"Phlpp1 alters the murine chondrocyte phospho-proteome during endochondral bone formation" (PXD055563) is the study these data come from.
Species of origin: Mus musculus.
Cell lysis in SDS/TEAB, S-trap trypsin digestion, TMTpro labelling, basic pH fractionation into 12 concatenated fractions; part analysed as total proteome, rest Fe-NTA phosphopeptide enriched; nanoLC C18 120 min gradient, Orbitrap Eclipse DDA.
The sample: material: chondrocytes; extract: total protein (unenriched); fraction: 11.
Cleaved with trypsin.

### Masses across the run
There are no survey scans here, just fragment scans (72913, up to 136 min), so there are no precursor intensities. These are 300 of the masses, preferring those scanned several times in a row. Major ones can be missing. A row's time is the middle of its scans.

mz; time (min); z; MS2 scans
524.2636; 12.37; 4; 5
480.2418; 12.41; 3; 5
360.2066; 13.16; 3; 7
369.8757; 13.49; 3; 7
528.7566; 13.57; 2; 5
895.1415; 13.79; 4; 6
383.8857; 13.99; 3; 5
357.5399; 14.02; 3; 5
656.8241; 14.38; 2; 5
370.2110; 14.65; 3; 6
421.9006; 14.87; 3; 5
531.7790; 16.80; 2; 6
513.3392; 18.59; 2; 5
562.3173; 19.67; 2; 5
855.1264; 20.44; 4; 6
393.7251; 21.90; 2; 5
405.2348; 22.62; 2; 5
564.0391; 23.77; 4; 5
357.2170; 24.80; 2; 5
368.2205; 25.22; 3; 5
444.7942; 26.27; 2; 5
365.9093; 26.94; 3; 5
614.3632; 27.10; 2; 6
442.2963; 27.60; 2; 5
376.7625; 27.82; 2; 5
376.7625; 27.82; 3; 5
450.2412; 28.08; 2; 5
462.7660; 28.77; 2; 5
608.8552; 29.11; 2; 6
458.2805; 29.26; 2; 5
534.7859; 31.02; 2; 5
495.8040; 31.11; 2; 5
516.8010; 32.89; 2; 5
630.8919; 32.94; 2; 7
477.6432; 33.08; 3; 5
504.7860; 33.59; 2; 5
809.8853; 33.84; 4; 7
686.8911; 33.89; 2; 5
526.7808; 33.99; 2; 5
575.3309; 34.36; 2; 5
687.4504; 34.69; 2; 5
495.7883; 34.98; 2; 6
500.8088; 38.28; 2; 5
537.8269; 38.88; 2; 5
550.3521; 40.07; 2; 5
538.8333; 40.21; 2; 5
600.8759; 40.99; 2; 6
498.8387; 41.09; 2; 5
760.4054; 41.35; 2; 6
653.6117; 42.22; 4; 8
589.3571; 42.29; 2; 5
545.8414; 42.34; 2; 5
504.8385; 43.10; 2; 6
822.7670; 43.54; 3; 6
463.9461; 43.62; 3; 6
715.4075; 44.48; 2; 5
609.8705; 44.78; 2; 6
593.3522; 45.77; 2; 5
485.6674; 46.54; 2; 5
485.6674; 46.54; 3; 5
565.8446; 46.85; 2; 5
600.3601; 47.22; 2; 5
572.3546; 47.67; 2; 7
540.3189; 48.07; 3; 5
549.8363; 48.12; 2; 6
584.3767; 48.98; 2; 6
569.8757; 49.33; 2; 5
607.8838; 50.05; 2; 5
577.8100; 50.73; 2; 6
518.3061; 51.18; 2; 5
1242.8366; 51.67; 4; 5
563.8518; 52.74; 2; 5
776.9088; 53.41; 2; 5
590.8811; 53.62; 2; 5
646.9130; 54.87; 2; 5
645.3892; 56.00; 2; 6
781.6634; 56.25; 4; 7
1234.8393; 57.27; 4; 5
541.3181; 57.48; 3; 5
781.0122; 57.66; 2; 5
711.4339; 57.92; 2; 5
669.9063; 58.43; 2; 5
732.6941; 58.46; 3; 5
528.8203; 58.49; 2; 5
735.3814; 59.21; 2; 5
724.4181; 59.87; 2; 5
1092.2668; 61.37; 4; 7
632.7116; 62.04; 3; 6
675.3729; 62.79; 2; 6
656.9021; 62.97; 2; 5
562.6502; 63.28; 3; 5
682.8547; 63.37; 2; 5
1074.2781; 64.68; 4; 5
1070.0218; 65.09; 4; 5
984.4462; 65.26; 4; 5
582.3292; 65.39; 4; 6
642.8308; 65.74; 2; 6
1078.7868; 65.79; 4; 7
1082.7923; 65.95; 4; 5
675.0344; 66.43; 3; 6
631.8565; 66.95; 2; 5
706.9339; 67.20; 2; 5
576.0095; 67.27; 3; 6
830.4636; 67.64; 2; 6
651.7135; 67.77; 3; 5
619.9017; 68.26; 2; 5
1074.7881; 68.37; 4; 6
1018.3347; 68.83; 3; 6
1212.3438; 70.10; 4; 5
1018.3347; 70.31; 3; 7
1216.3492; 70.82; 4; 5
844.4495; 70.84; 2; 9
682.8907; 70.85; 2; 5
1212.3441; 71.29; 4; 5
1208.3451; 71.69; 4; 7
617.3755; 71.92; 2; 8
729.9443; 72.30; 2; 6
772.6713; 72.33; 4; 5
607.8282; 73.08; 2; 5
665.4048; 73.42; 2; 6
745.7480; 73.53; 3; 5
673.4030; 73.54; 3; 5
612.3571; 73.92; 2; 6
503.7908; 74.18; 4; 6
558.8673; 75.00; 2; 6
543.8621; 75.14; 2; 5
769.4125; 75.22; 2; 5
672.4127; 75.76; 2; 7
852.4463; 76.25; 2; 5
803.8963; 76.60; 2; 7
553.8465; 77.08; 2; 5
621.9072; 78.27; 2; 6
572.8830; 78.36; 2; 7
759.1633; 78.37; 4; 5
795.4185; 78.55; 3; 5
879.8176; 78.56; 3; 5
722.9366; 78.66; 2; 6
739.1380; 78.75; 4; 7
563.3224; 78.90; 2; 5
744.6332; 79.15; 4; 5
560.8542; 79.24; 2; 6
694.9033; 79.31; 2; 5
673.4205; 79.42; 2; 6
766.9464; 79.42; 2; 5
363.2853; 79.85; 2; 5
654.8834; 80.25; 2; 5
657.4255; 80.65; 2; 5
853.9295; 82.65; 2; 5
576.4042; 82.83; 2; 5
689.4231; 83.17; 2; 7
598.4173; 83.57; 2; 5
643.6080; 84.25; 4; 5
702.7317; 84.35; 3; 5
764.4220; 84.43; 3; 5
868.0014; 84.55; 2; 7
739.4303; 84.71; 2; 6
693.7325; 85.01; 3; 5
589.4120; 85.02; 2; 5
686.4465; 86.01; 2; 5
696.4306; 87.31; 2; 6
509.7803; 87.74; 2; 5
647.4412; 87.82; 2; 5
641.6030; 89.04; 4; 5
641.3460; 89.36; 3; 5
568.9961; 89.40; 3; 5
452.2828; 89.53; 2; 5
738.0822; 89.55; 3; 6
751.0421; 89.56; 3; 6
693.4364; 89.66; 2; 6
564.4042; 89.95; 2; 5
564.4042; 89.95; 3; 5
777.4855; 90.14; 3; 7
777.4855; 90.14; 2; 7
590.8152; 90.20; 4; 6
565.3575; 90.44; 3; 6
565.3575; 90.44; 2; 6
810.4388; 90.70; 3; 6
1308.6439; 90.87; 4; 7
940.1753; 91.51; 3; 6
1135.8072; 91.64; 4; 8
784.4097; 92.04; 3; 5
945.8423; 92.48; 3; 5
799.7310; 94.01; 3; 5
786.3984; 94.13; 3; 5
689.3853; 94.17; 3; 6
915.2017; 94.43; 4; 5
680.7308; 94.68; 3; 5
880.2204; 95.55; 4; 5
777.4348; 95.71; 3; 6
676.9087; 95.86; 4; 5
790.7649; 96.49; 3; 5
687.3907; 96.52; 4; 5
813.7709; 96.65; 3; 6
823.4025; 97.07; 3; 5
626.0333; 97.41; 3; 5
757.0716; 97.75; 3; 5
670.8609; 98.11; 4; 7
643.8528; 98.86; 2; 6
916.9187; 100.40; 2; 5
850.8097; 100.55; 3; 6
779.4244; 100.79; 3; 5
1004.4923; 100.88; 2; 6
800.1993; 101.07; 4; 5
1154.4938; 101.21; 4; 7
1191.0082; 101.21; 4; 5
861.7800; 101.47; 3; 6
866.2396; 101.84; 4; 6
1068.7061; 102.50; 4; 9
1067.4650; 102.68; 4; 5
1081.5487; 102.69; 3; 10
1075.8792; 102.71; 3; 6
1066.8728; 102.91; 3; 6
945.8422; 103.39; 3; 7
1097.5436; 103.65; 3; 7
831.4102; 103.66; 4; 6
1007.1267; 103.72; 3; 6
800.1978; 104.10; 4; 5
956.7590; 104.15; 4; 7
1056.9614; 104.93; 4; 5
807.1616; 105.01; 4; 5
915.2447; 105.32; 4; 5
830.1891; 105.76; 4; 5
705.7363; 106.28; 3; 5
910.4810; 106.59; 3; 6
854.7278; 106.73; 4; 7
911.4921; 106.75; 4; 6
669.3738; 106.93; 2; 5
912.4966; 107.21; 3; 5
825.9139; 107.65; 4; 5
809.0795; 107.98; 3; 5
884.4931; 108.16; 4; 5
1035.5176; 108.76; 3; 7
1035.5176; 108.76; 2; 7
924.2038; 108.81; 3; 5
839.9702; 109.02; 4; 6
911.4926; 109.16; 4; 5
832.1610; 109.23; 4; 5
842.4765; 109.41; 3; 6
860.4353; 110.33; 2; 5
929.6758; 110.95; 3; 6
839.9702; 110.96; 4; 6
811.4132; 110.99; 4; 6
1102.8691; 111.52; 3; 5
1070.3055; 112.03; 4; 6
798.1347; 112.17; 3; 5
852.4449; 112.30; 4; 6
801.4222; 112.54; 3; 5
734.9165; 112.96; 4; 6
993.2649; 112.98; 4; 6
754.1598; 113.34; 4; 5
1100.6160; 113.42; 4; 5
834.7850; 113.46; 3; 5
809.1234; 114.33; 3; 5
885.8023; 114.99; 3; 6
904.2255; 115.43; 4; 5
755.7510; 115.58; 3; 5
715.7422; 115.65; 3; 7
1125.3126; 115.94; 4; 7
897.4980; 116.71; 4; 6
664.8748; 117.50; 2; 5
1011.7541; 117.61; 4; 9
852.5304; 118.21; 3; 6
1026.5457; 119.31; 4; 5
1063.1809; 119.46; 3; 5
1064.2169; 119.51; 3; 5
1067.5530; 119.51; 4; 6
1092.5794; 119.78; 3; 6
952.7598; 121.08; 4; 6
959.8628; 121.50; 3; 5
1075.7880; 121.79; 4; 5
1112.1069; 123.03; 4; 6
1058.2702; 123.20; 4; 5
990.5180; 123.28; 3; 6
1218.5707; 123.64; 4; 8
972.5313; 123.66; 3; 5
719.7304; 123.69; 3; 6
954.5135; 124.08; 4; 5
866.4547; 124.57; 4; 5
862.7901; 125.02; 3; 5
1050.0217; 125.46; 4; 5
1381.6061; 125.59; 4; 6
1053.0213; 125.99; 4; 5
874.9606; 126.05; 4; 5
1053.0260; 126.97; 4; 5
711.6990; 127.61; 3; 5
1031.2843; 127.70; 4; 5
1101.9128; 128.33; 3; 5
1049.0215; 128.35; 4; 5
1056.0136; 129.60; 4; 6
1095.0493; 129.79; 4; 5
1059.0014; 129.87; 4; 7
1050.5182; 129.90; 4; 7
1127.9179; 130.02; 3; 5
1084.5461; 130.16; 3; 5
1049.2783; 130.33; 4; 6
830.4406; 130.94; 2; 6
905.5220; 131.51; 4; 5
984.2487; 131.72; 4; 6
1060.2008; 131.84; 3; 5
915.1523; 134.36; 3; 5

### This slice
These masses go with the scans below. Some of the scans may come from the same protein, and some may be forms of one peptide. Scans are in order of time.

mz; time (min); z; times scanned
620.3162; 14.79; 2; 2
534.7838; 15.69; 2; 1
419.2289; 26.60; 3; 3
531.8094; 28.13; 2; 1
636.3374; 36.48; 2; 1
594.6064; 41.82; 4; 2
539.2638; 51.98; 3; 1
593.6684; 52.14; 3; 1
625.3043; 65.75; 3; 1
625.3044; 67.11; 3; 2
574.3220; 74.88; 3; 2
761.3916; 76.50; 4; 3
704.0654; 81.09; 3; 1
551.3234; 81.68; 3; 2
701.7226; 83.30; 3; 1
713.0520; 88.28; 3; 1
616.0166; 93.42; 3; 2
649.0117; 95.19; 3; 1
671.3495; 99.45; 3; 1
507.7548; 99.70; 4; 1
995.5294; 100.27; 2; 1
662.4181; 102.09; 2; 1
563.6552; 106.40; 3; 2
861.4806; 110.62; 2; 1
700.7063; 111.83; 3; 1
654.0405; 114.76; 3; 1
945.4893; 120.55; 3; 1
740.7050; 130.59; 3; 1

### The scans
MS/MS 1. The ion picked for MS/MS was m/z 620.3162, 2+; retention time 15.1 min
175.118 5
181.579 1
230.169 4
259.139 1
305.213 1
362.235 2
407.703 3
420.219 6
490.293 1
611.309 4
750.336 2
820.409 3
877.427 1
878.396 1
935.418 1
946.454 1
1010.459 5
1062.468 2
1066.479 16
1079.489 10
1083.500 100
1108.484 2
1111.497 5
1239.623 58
Peak annotations: y1 +R 175.118; y4 +GST 420.219; y8 750.336; y9 +Q 878.396; b1 +(tmtpro)-G 362.235; b2 +Q 490.293; b6 820.409; b7 +G 877.427; y2-17 259.139; b8-18 946.454; p-18^2 611.309; p 1239.623; intact tag 305.213
Candidate sequences:
#1 (tmtpro)-GQGSGEGSTR (prob. 90%)
Source protein: 182 kDa tankyrase-1-binding protein (Tnks1bp1, P58871)

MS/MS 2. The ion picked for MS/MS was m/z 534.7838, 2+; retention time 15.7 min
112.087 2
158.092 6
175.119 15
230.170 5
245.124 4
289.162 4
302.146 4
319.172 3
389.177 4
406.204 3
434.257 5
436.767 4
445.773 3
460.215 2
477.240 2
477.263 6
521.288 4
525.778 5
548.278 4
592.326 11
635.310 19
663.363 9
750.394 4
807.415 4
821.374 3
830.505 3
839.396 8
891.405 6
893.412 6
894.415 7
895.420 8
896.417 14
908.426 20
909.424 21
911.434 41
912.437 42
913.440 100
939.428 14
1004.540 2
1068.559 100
Peak annotations: y1 +R 175.119; y3 +GS 319.172; y4 +S 406.204; y5 +A 477.240; y6 +A 548.278; y7 +S 635.310; b1 +(tmtpro)-E 434.257; b2 +S 521.288; b3 +A 592.326; b4 +A 663.363; b5 +S 750.394; b6 +G 807.415; y1-17 158.092; y2-17 245.124; y3-17 302.146; y4-17 389.177; y5-17 460.215; p-18^2 525.778; p 1068.559; imm(R-17) 112.087
Candidate sequences:
#1 (tmtpro)-ESAASGSR (prob. 99%)
Source protein: 182 kDa tankyrase-1-binding protein (Tnks1bp1, P58871)

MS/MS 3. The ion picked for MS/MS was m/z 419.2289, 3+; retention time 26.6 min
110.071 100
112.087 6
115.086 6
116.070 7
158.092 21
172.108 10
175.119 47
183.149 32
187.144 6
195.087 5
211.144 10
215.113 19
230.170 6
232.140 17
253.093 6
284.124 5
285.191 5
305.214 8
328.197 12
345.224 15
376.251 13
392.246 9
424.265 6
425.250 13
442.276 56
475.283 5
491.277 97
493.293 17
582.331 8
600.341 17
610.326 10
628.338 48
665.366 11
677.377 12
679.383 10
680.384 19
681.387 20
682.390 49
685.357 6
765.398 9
Peak annotations: y1 +R 175.119; y2 +G 232.140; y3 +I 345.224; y4 +P 442.276; y7 +HGE 765.398; b1 +(tmtpro)-A 376.251; b2 +D 491.277; b3 +H 628.338; b4 +G 685.357; y1-17 158.092; y2-17 215.113; y3-17 328.197; y4-18 424.265; y4-17 425.250; b3-18 610.326; a3 600.341; int. PI-28 183.149; int. HG 195.087; int. PI 211.144; int. DH 253.093; int. GEP 284.124; imm(H) 110.071; imm(R-17) 112.087; intact tag 305.214
Candidate sequences:
#1 (tmtpro)-ADHGEPIGR (prob. 99%)
Source protein: Heat shock protein HSP 90-beta (Hsp90ab1, P11499)

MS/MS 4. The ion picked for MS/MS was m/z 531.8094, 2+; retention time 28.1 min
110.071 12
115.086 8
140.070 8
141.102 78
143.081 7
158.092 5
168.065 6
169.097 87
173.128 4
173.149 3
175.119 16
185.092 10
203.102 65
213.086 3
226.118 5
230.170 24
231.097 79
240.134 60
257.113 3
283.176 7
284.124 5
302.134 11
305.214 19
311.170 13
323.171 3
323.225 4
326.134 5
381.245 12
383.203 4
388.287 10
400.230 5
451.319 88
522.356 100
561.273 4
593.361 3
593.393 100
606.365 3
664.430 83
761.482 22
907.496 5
Peak annotations: y1 +K(tmtpro) 451.319; y2 +A 522.356; y3 +A 593.393; y4 +A 664.430; y5 +P 761.482; y5^2 381.245; b2 +TE 231.097; b3 +A 302.134; b2-18 213.086; b3-18 284.124; a2 203.102; int. AA-28 115.086; int. AP-28 141.102; int. AA 143.081; int. AP 169.097; int. APA 240.134; int. APAA 311.170; intact tag 305.214
Candidate sequences:
#1 TEAPAAAK(tmtpro) (prob. 99%)
Source protein: Vesicle-associated membrane protein-associated protein B (Vapb, Q9QY76)

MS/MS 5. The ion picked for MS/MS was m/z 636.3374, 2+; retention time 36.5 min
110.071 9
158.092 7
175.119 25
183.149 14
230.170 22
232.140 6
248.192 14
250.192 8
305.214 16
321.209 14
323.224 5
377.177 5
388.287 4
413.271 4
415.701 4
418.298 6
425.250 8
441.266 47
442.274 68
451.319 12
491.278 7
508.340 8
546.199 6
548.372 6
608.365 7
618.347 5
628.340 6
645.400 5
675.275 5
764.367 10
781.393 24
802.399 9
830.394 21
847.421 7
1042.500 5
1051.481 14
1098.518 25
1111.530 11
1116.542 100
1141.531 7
Against scan 3, the neutral mass is about 16.00 Da heavier. The peaks in common include scan 3's b2, y1, y2 and y4. Moved by the same mass: scan 3's y7 to 781.393.
Peak annotations: y1 +R 175.119; y2 +G 232.140; y4 +PI 442.274; y6 +GE 628.340; y7 +H(ox) 781.393; b2 +(tmtpro)-AD 491.278; b5 +H(ox)GE 830.394; b5^2 415.701; y1-17 158.092; y4-17 425.250; y7-17 764.367; a5 802.399; imm(H) 110.071; intact tag 305.214
Candidate sequences:
#1 (tmtpro)-ADH(ox)GEPIGR (prob. 75%)
Source protein: Heat shock protein HSP 90-beta (Hsp90ab1, P11499), if the peptide is right

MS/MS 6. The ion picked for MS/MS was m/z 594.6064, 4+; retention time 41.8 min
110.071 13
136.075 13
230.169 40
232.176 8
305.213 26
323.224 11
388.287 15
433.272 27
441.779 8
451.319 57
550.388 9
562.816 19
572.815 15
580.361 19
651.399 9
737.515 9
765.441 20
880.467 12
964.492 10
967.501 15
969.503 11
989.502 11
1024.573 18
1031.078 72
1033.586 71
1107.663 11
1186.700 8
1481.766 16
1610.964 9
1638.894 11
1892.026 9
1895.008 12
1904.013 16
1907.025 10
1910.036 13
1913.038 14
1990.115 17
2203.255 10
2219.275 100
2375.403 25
Peak annotations: y1 +K(tmtpro) 451.319; y2 +E 580.361; y3 +A 651.399; y4 +N 765.441; y5 +D 880.467; y10 1638.894; b1 +(tmtpro)-K(tmtpro) 737.515; b7 1610.964; p 2375.403; intact tag 305.213
Candidate sequences:
#1 (tmtpro)-K(tmtpro)GPGK(tmtpro)N(deam)DNAEK(tmtpro) (prob. 95%)
Source protein: Ran-specific GTPase-activating protein (Ranbp1, P34022)

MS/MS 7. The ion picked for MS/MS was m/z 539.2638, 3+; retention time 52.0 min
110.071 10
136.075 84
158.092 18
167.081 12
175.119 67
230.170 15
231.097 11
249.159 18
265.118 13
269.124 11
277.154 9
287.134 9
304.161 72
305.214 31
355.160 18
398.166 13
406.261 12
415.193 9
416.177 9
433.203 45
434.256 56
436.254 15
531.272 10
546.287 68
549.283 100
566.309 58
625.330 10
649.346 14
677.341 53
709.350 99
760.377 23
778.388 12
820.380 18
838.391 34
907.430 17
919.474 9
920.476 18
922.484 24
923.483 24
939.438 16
Peak annotations: y1 +R 175.119; y2 +E 304.161; y3 +E 433.203; y4 +L 546.287; y5 +Y 709.350; y6 +E 838.391; y7 +T 939.438; b1 +(tmtpro)-E 434.256; b2 +D 549.283; b3 +Q 677.341; b4 +T 778.388; b5 +E 907.430; y1-17 158.092; y2-17 287.134; y3-18 415.193; y3-17 416.177; y6-18 820.380; b2-18 531.272; b4-18 760.377; a1 406.261; a3 649.346; int. TE 231.097; int. YL-28 249.159; int. YL 277.154; imm(Y) 136.075; intact tag 305.214
Candidate sequences:
#1 (tmtpro)-EDQTEYLEER (prob. 99%)
Source protein: Heat shock protein HSP 90-beta (Hsp90ab1, P11499) (or a close relative)

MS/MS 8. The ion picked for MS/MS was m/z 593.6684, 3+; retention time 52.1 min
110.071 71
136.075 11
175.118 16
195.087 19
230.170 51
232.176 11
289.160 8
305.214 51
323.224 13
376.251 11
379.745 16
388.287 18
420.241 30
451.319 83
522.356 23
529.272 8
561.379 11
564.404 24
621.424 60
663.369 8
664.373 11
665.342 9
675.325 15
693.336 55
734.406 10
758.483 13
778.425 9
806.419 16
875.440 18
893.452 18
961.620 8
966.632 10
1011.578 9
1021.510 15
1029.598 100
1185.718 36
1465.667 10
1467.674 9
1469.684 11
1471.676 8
Peak annotations: y1 +K(tmtpro) 451.319; y2 +I 564.404; y3 +G 621.424; y4 +H 758.483; y4^2 379.745; b1 +(tmtpro)-D 420.241; b4 +GDT 693.336; b5 +L 806.419; b6 +S 893.452; b7 +Q 1021.510; b4-18 675.325; b6-18 875.440; a4 665.342; a5 778.425; int. HG 195.087; imm(H) 110.071; intact tag 305.214
Candidate sequences:
#1 (tmtpro)-DGDTLSQHGIK(tmtpro) (prob. 99%)
Source protein: Ubiquilin-4 (Ubqln4, Q99NB8)

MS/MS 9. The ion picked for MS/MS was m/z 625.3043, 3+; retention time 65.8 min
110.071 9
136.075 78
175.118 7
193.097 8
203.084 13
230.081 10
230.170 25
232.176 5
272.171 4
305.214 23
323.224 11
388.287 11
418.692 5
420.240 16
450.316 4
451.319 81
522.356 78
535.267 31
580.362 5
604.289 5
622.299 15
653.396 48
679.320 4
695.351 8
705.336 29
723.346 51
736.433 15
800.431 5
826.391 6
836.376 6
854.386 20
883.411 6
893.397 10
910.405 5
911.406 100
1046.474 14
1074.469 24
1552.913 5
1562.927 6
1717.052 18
Peak annotations: y1 +K(tmtpro) 451.319; y2 +A 522.356; y3 +M 653.396; y4 +M(ox) 800.431; b1 +(tmtpro)-D 420.240; b2 +N(deam) 535.267; b3 +S 622.299; b4 +T 723.346; b5 +M 854.386; b6 +G 911.406; b7 +Y 1074.469; y4-64 736.433; b3-18 604.289; b4-18 705.336; b5-18 836.376; b6-18 893.397; a4 695.351; a5 826.391; a6 883.411; a7 1046.474; int. MA 203.084; imm(Y) 136.075; intact tag 305.214
Candidate sequences:
#1 (tmtpro)-DN(deam)STMGYM(ox)MAK(tmtpro) (prob. 95%)
Source protein: Heat shock protein HSP 90-beta (Hsp90ab1, P11499)

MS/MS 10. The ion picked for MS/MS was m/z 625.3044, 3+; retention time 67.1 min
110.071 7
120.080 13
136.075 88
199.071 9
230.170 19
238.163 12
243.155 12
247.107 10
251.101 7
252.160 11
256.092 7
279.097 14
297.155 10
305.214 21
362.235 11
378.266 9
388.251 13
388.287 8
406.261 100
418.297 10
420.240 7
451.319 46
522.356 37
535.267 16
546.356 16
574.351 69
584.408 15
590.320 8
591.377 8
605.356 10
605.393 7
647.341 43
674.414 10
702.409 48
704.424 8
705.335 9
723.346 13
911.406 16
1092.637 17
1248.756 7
Same precursor as scan 9. Recurring here: scan 9's b1, b2, b4, b6, y1 and y2.
Peak annotations: y1 +K(tmtpro) 451.319; y2 +A 522.356; b1 +(tmtpro)-D 420.240; b2 +N(deam) 535.267; b4 +ST 723.346; b6 +MG 911.406; b4-18 705.335; imm(Y) 136.075; intact tag 305.214
Candidate sequences:
#1 (tmtpro)-DN(deam)STMGYM(ox)MAK(tmtpro) (prob. 55%)
#2 (tmtpro)-DN(deam)STMGYMM(ox)AK(tmtpro) (prob. 40%)
Source protein: Heat shock protein HSP 90-beta (Hsp90ab1, P11499)

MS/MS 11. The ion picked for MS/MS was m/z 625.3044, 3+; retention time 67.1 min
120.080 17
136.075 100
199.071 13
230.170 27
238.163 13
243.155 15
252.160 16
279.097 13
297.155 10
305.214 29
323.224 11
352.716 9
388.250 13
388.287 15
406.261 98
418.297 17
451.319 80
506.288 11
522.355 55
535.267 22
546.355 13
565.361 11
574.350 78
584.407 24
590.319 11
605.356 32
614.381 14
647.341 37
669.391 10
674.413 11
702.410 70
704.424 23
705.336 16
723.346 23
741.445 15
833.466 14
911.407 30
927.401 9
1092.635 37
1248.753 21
The same precursor as scan 9. A modification may sit on another residue here, which would move the fragments between the two sites. Shared peaks include scan 9's b2, b4, b6, y1 and y2.
Peak annotations: y1 +K(tmtpro) 451.319; y2 +A 522.355; y3 +M(ox) 669.391; b2 +(tmtpro)-DN(deam) 535.267; b4 +ST 723.346; b6 +MG 911.407; b4-18 705.336; imm(Y) 136.075; intact tag 305.214
Candidate sequences:
#1 (tmtpro)-DN(deam)STMGYMM(ox)AK(tmtpro) (prob. 90%)
Source protein: Heat shock protein HSP 90-beta (Hsp90ab1, P11499)

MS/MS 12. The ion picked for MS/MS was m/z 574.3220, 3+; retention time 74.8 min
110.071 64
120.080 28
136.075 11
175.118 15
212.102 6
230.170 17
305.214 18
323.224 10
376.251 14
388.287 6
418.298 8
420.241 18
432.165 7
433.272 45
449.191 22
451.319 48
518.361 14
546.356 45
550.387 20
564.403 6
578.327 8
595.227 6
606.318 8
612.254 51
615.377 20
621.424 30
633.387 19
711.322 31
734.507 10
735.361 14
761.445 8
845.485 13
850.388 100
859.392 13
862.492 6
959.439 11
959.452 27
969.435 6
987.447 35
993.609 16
Peak annotations: y1 +K(tmtpro) 451.319; y2 +V 550.387; y3 +A 621.424; y4 +L 734.507; b1 +(tmtpro)-D 420.241; b2 +W 606.318; b3 +E 735.361; b4 +D 850.388; b5 +H 987.447; b5-18 969.435; a2 578.327; a5 959.452; imm(H) 110.071; intact tag 305.214
Candidate sequences:
#1 (tmtpro)-DWEDHLAVK(tmtpro) (prob. 99%)
Source protein: Heat shock protein HSP 90-beta (Hsp90ab1, P11499)

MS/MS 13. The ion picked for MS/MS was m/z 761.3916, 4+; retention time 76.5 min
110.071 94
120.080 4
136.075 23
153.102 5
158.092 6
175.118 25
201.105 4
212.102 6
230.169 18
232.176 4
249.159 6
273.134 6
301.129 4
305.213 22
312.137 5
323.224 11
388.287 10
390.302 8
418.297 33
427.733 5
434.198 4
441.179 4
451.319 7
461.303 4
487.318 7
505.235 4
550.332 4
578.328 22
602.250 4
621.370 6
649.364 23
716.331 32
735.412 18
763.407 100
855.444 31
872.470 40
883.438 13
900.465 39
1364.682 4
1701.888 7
Peak annotations: y1 +R 175.118; y4 +GSD 434.198; y5 +A 505.235; y7 +PN 716.331; y13^2 883.438; b1 +(tmtpro)-I 418.297; b2 +C(cam) 578.328; b3 +A 649.364; b4 +N 763.407; b5 +H 900.465; y1-17 158.092; y6-17 602.250; y13-64 1701.888; a1 390.302; a2 550.332; a3 621.370; a4 735.412; a5 872.470; int. PN 212.102; int. HY-28 273.134; int. HY 301.129; imm(H) 110.071; imm(Y) 136.075; intact tag 305.213
Candidate sequences:
#1 (tmtpro)-IC(cam)ANHYITPMM(ox)ELK(tmtpro)PNAGSDR (prob. 55%)
#2 (tmtpro)-IC(cam)ANHYITPM(ox)MELK(tmtpro)PNAGSDR (prob. 40%)
Source protein: Ran-specific GTPase-activating protein (Ranbp1, P34022)

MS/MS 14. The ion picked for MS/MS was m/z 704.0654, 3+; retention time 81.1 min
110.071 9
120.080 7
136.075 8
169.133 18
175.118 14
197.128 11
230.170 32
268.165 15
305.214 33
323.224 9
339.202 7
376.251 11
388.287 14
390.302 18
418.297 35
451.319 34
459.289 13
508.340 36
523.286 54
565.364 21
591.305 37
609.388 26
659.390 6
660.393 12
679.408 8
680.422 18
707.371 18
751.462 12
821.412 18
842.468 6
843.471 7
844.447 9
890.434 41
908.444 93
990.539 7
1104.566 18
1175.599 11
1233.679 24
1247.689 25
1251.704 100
Peak annotations: y1 +K(tmtpro) 451.319; y2 +G 508.340; y3 +T 609.388; y4 +A 680.422; y5 +A 751.462; b1 +(tmtpro)-A 376.251; b2 +M(ox) 523.286; b4 +PS 707.371; b5 +N 821.412; b6 +S 908.444; b8 +PV 1104.566; b9 +A 1175.599; y7-18^2 459.289; b6-64 844.447; b6-18 890.434; int. PV-28 169.133; int. PV 197.128; int. PVA 268.165; int. PVAA 339.202; intact tag 305.214
Candidate sequences:
#1 (tmtpro)-AM(ox)PSNSPVAALAATGK(tmtpro) (prob. 99%)
Source protein: Vesicle-associated membrane protein-associated protein B (Vapb, Q9QY76)

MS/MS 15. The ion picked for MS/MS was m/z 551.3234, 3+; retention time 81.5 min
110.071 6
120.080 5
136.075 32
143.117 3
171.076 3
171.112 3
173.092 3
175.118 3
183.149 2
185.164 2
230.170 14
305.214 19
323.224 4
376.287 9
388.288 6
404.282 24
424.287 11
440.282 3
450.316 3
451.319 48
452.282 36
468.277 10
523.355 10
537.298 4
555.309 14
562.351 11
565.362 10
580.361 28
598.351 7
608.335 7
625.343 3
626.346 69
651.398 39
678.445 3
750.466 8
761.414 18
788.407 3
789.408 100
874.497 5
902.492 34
Peak annotations: y1 +K(tmtpro) 451.319; y2 +E 580.361; y3 +A 651.398; y4 +V 750.466; b1 +(tmtpro)-Y 468.277; b2 +S 555.309; b3 +A 626.346; b4 +Y 789.408; b5 +L 902.492; y2-18 562.351; b2-18 537.298; b3-18 608.335; a1 440.282; a3 598.351; a4 761.414; a5 874.497; int. VA-28 143.117; int. VA 171.112; imm(Y) 136.075; intact tag 305.214
Candidate sequences:
#1 (tmtpro)-YSAYLVAEK(tmtpro) (prob. 99%)
Source protein: Heat shock protein HSP 90-beta (Hsp90ab1, P11499) (or a close relative)

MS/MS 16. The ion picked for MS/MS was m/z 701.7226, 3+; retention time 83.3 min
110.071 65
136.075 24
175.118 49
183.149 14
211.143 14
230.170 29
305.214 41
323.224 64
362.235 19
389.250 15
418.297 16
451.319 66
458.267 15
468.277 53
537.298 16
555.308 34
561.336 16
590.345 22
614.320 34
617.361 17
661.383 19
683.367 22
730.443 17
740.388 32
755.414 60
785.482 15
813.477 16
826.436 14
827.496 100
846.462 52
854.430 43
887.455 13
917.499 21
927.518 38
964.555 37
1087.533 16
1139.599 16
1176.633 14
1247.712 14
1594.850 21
Peak annotations: y1 +R 175.118; y3 +TL 389.250; y5 +VE 617.361; y6 +I 730.443; y7 +P 827.496; y8 +H 964.555; y10 +PD 1176.633; b1 +(tmtpro)-H(ox) 458.267; b4 +LEI 813.477; b5 +N 927.518; b7 +PD 1139.599; a4 785.482; imm(H) 110.071; intact tag 305.214
Candidate sequences:
#1 (tmtpro)-H(ox)LEINPDHPIVETLR (prob. 90%)
Source protein: Heat shock protein HSP 90-beta (Hsp90ab1, P11499)

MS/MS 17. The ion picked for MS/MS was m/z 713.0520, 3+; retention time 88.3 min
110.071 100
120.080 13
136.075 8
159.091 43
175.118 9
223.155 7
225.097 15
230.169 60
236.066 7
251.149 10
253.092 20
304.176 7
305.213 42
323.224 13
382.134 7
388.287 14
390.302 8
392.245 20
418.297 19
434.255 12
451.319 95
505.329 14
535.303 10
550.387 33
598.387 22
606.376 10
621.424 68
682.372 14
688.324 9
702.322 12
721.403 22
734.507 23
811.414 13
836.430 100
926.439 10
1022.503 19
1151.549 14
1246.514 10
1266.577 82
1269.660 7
Relative to scan 12, the neutral mass is about 416.19 Da heavier. The peaks in common include that scan's y1, y2, y3 and y4. Moved by the same mass: that scan's b1 to 836.430 (b5 here), b2 to 1022.503 (b6 here), b3 to 1151.549 (b7 here), b4 to 1266.577 (b8 here).
Peak annotations: y1 +K(tmtpro) 451.319; y2 +V 550.387; y3 +A 621.424; y4 +L 734.507; b1 +(tmtpro)-S 392.245; b2 +L 505.329; b3 +T 606.376; b4 +N(deam) 721.403; b5 +D 836.430; b6 +W 1022.503; b7 +E 1151.549; b8 +D 1266.577; b9^2 +H 702.322; int. HL-28 223.155; int. DH-28 225.097; int. HL 251.149; int. DH 253.092; int. EDH 382.134; imm(H) 110.071; imm(W) 159.091; intact tag 305.213
Candidate sequences:
#1 (tmtpro)-SLTN(deam)DWEDHLAVK(tmtpro) (prob. 99%)
Source protein: Heat shock protein HSP 90-beta (Hsp90ab1, P11499)

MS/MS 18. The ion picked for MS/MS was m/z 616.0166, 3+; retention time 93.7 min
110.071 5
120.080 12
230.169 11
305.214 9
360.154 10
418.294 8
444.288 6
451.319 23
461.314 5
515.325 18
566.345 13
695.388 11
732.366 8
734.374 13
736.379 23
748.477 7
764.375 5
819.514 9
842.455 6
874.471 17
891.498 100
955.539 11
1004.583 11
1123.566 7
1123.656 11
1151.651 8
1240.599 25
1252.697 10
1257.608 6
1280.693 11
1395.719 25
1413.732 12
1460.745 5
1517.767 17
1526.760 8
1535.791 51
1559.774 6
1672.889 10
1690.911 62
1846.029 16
Peak annotations: y1 +K(tmtpro) 451.319; y2 +N(deam) 566.345; y3 +E 695.388; y4 +F 842.455; y5 +L 955.539; b1 +(tmtpro)-R 461.314; b5 891.498; b6 +L 1004.583; b7 +F 1151.651; b8 +E 1280.693; b9 +N(deam) 1395.719; b2-17 515.325; b5-17 874.471; a7 1123.656; a8 1252.697; p 1846.029; int. PFD 360.154; imm(F) 120.080; intact tag 305.214
Candidate sequences:
#1 (tmtpro)-RAPFDLFEN(deam)K(tmtpro) (prob. 99%)
Source protein: Heat shock protein HSP 90-beta (Hsp90ab1, P11499)

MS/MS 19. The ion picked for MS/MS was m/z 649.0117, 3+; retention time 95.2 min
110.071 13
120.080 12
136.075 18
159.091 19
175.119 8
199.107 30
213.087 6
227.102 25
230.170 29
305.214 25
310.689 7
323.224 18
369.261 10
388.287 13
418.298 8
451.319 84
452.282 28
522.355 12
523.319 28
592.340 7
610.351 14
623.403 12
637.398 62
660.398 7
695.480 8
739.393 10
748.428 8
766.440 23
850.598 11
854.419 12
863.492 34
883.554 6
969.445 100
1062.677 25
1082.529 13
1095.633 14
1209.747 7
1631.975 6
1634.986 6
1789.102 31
Peak annotations: y1 +K(tmtpro) 451.319; y2 +W 637.398; y3 +E 766.440; y4 +P 863.492; b1 +(tmtpro)-F 452.282; b2 +A 523.319; b3 +S 610.351; b4 +E 739.393; b5 +N(deam) 854.419; b6 +D 969.445; b7 +L 1082.529; y2-17^2 310.689; y3-18 748.428; b3-18 592.340; int. PE-28 199.107; int. PE 227.102; imm(F) 120.080; imm(W) 159.091; intact tag 305.214
Candidate sequences:
#1 (tmtpro)-FASEN(deam)DLPEWK(tmtpro) (prob. 99%)
Source protein: Ran-specific GTPase-activating protein (Ranbp1, P34022)

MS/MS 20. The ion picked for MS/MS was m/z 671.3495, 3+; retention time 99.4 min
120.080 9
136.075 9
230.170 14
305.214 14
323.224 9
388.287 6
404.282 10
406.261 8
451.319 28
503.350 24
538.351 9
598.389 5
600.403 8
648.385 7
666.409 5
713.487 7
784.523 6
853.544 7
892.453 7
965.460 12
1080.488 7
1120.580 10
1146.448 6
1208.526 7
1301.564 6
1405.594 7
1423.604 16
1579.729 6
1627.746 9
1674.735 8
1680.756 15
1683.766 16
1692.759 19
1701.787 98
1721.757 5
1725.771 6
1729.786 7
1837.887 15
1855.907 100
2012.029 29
Peak annotations: y1 +K(tmtpro) 451.319; y2 +F 598.389; y6 1120.580; b1 +(tmtpro)-T 406.261; b3 +LE 648.385; b5 +ED 892.453; b8 +EE(na)E 1301.564; p 2012.029; imm(F) 120.080; intact tag 305.214
Candidate sequences:
#1 (tmtpro)-TLEEDEEELFK(tmtpro) with a sodium ion in place of a proton (+21.982 Da); the site is not settled (prob. 40%)
Source protein: Ran-specific GTPase-activating protein (Ranbp1, P34022), if the peptide is right

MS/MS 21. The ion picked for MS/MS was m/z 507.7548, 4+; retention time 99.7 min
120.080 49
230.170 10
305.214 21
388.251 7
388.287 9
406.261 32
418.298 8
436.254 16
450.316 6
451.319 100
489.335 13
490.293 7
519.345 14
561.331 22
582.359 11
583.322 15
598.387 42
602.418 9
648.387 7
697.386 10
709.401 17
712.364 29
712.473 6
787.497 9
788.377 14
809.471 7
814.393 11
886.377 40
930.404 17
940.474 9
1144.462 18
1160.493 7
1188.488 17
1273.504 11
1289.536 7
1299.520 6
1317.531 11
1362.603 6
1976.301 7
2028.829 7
Peak annotations: nothing assigned
Candidate sequences: unknown

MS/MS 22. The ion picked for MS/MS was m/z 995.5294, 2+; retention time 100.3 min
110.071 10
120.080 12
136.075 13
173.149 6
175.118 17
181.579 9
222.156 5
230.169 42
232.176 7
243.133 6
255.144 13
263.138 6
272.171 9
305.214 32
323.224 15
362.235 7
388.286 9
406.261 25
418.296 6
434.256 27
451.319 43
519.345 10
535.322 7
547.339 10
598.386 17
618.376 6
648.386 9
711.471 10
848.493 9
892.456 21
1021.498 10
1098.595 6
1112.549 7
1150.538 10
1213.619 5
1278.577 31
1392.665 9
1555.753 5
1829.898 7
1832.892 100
Peak annotations: y1 +K(tmtpro) 451.319; y2 +F 598.386; y3 +L 711.471; y6 +EEE 1098.595; y7 +D 1213.619; b1 +(tmtpro)-T 406.261; b2 +L 519.345; b3 +E 648.386; b5 +ED 892.456; b6 +E 1021.498; b7 +E 1150.538; b9 +EL 1392.665; imm(F) 120.080; intact tag 305.214
Candidate sequences:
#1 (tmtpro)-TLEEDEEELFK(tmtpro) (prob. 99%)
Source protein: Ran-specific GTPase-activating protein (Ranbp1, P34022)

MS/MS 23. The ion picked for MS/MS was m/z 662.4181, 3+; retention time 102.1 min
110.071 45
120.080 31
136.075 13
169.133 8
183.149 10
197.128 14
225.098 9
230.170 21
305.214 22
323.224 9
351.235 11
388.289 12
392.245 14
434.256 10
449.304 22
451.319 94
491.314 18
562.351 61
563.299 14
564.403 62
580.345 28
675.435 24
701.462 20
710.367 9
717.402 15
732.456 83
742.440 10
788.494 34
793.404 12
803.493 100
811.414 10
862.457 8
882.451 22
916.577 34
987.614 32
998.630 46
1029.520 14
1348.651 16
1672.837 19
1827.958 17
Peak annotations: y1 +K(tmtpro) 451.319; y2 +L 564.403; y3 +H 701.462; y3^2 351.235; y4 +S 788.494; y6 +PL 998.630; b1 +(tmtpro)-S 392.245; b2 +V 491.314; b3 +A 562.351; b4 +I 675.435; b5 +G 732.456; b6 +A 803.493; b7 +L 916.577; b8 +A 987.614; int. SH 225.098; imm(H) 110.071; intact tag 305.214
Candidate sequences:
#1 (tmtpro)-SVAIGALAPLSHLK(tmtpro) (prob. 99%)
Source protein: Immunoglobulin superfamily containing leucine-rich repeat protein (Islr, Q6GU68)

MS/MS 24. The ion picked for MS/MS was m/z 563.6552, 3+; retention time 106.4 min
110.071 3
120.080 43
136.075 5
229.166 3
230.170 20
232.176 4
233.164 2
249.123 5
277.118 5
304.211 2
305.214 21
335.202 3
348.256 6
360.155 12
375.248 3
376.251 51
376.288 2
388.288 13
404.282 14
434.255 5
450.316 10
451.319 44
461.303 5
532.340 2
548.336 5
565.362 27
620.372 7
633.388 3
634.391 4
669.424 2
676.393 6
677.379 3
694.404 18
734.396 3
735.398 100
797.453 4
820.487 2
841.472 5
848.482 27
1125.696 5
Peak annotations: y1 +K(tmtpro) 451.319; y2 +N 565.362; y3 +E 694.404; y4 +F 841.472; b1 +(tmtpro)-A 376.251; b3 +PF 620.372; b4 +D 735.398; b5 +L 848.482; y2-17 548.336; y3-18 676.393; y3-17 677.379; a1 348.256; a5 820.487; int. FE-28 249.123; int. FE 277.118; int. PFD 360.155; imm(F) 120.080; intact tag 305.214
Candidate sequences:
#1 (tmtpro)-APFDLFENK(tmtpro) (prob. 99%)
Source protein: Heat shock protein HSP 90-beta (Hsp90ab1, P11499)

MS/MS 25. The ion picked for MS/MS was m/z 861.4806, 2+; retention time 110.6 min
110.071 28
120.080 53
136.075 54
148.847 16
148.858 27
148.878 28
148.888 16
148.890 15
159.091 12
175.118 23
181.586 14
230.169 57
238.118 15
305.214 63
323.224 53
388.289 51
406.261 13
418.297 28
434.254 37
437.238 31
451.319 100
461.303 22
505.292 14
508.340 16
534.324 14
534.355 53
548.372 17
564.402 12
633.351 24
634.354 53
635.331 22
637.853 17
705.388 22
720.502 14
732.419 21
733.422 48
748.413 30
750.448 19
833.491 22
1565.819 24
Peak annotations: nothing assigned
Candidate sequences: none found

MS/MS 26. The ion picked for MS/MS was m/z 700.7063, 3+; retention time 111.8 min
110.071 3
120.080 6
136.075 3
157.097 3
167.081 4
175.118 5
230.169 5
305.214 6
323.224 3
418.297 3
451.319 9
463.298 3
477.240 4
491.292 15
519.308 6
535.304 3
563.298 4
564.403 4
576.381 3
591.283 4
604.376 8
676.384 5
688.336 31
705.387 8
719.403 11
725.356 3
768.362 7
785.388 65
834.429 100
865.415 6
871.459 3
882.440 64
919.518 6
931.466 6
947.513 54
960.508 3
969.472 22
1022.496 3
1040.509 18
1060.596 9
Peak annotations: y1 +R 175.118; y5 477.240; y6 +N 591.283; y7 +P 688.336; y8 +P 785.388; y9 +P 882.440; y10 +S 969.472; y11 +A 1040.509; b1 +(tmtpro)-W 491.292; b2 +L 604.376; b3 +D 719.403; b4 +D 834.429; b5 +L 947.513; b6 +L 1060.596; y8-17 768.362; y9-17 865.415; y11-18 1022.496; a1 463.298; a2 576.381; a5 919.518; intact tag 305.214
Candidate sequences:
#1 (tmtpro)-WLDDLLASPPPNSGSAR (prob. 99%)
Source protein: 182 kDa tankyrase-1-binding protein (Tnks1bp1, P58871)

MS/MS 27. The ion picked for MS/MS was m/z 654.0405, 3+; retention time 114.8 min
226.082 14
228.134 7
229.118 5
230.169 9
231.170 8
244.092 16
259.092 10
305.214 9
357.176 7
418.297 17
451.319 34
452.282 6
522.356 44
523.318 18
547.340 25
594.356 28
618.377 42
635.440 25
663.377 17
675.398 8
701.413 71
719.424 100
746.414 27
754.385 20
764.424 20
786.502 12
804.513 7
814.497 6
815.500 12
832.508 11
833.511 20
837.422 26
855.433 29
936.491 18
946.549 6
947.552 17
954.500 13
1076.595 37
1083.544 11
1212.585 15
Peak annotations: y1 +K(tmtpro) 451.319; y2 +A 522.356; y3 +L 635.440; b1 +(tmtpro)-F 452.282; b2 +A 523.318; b3 +A 594.356; b4 +C(cam) 754.385; b5 +T 855.433; b6 +V 954.500; b7 +E 1083.544; b8 +E 1212.585; b5-18 837.422; b6-18 936.491; intact tag 305.214
Candidate sequences:
#1 (tmtpro)-FAAC(cam)TVEEILAK(tmtpro) (prob. 99%)
Source protein: 182 kDa tankyrase-1-binding protein (Tnks1bp1, P58871)

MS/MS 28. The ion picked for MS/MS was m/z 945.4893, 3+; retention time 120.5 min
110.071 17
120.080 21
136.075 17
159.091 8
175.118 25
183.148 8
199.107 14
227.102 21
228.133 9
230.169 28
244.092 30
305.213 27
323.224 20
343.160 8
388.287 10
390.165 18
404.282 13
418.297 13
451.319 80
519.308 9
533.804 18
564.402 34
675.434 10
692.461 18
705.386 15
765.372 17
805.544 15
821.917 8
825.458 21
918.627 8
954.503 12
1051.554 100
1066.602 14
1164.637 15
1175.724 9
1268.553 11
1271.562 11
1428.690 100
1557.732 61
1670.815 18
Peak annotations: y1 +R 175.118; y6 825.458; y7 +E 954.503; y8 +P 1051.554; y9 +I 1164.637; b6 1066.602; b6^2 533.804; b9 +SC(cam)D 1428.690; b10 +E 1557.732; b11 +L 1670.815; int. PE-28 199.107; int. PE 227.102; int. LN 228.133; int. PEY 390.165; imm(F) 120.080; imm(Y) 136.075; intact tag 305.213
Candidate sequences:
#1 (tmtpro)-RVFIMDSC(cam)DELIPEYLNFIR (prob. 90%)
Source protein: Heat shock protein HSP 90-beta (Hsp90ab1, P11499)

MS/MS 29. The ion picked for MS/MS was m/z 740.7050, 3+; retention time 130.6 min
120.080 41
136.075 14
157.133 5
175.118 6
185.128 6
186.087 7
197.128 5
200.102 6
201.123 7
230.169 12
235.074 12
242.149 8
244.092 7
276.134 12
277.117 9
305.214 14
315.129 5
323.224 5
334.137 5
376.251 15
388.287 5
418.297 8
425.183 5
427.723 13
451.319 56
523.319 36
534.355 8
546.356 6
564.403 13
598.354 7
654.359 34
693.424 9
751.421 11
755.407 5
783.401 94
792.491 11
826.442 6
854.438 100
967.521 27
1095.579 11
Peak annotations: b1 +(tmtpro)-A 376.251; b2 +F 523.319; b3 +M 654.359; b4 +E 783.401; b5 +A 854.438; b6 +L 967.521; b7 +Q 1095.579; y2-18 276.134; y2-17 277.117; y3-17 334.137; a4 755.407; a5 826.442; int. AL-28 157.133; int. AL 185.128; int. GQ 186.087; int. QA 200.102; int. IS 201.123; int. SM(ox) 235.074; int. LQ 242.149; int. GAD 244.092; int. AGAD 315.129; imm(F) 120.080; intact tag 305.214
Candidate sequences:
#1 (tmtpro)-AFMEALQAGADISM(ox)IGQF (prob. 90%)
Source protein: Heat shock protein HSP 90-beta (Hsp90ab1, P11499) (or a close relative)

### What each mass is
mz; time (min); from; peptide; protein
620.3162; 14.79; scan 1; (tmtpro)-GQGSGEGSTR; Tnks1bp1
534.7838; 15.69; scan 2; (tmtpro)-ESAASGSR; Tnks1bp1
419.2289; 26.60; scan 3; (tmtpro)-ADHGEPIGR; Hsp90ab1
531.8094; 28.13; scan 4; TEAPAAAK(tmtpro); Vapb
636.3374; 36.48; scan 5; (tmtpro)-ADH(ox)GEPIGR (uncertain); Hsp90ab1, if the peptide is right
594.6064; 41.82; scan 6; (tmtpro)-K(tmtpro)GPGK(tmtpro)N(deam)DNAEK(tmtpro); Ranbp1
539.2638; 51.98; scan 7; (tmtpro)-EDQTEYLEER; Hsp90ab1 (or a close relative)
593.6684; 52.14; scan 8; (tmtpro)-DGDTLSQHGIK(tmtpro); Ubqln4
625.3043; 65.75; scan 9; (tmtpro)-DN(deam)STMGYM(ox)MAK(tmtpro); Hsp90ab1
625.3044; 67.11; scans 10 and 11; (tmtpro)-DN(deam)STMGYMM(ox)AK(tmtpro); Hsp90ab1
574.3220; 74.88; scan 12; (tmtpro)-DWEDHLAVK(tmtpro); Hsp90ab1
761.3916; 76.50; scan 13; (tmtpro)-IC(cam)ANHYITPMM(ox)ELK(tmtpro)PNAGSDR (site uncertain); Ranbp1
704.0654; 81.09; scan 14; (tmtpro)-AM(ox)PSNSPVAALAATGK(tmtpro); Vapb
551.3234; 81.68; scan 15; (tmtpro)-YSAYLVAEK(tmtpro); Hsp90ab1 (or a close relative)
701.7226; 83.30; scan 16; (tmtpro)-H(ox)LEINPDHPIVETLR; Hsp90ab1
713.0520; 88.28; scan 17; (tmtpro)-SLTN(deam)DWEDHLAVK(tmtpro); Hsp90ab1
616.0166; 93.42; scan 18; (tmtpro)-RAPFDLFEN(deam)K(tmtpro); Hsp90ab1
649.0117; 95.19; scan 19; (tmtpro)-FASEN(deam)DLPEWK(tmtpro); Ranbp1
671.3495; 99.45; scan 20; (tmtpro)-TLEEDEEELFK(tmtpro) plus a sodium ion in place of a proton (+21.982 Da), site not determined (only a guess); Ranbp1, if the peptide is right
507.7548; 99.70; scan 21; unlabelled; -
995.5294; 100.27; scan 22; (tmtpro)-TLEEDEEELFK(tmtpro); Ranbp1
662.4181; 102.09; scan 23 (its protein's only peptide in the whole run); (tmtpro)-SVAIGALAPLSHLK(tmtpro); Islr (rests on one peptide)
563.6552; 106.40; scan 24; (tmtpro)-APFDLFENK(tmtpro); Hsp90ab1
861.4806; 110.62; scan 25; unlabelled; -
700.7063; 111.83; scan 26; (tmtpro)-WLDDLLASPPPNSGSAR; Tnks1bp1
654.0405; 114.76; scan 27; (tmtpro)-FAAC(cam)TVEEILAK(tmtpro); Tnks1bp1
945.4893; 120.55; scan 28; (tmtpro)-RVFIMDSC(cam)DELIPEYLNFIR; Hsp90ab1
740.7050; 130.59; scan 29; (tmtpro)-AFMEALQAGADISM(ox)IGQF; Hsp90ab1 (or a close relative)

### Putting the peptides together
- Scans 1, 2, 26 and 27: 4 peptides of 182 kDa tankyrase-1-binding protein (Tnks1bp1, P58871). These scans cover residues 156-167, 685-701, 780-789 and 1462-1469 of its 1720 residues.
- Scans 3, 7, 9, 10, 11, 12, 15, 16, 17, 18, 24, 28 and 29: 11 peptides of Heat shock protein HSP 90-beta (Hsp90ab1, P11499). These scans cover residues 112-129, 134-142, 169-177, 187-196, 307-319, 338-347, 359-378, 613-623 and 625-639 of its 724 residues. 3 of the peptides could also come from a close relative. Scan 5 may belong here too.
- Scans 4 and 14: 2 peptides of Vesicle-associated membrane protein-associated protein B (Vapb, Q9QY76). These scans cover residues 148-155 and 201-216 of its 243 residues.
- Scans 6, 13, 19 and 22: 4 peptides of Ran-specific GTPase-activating protein (Ranbp1, P34022). These scans cover residues 40-50, 58-68, 98-118 and 168-178 of its 203 residues. Scan 20 may belong here too.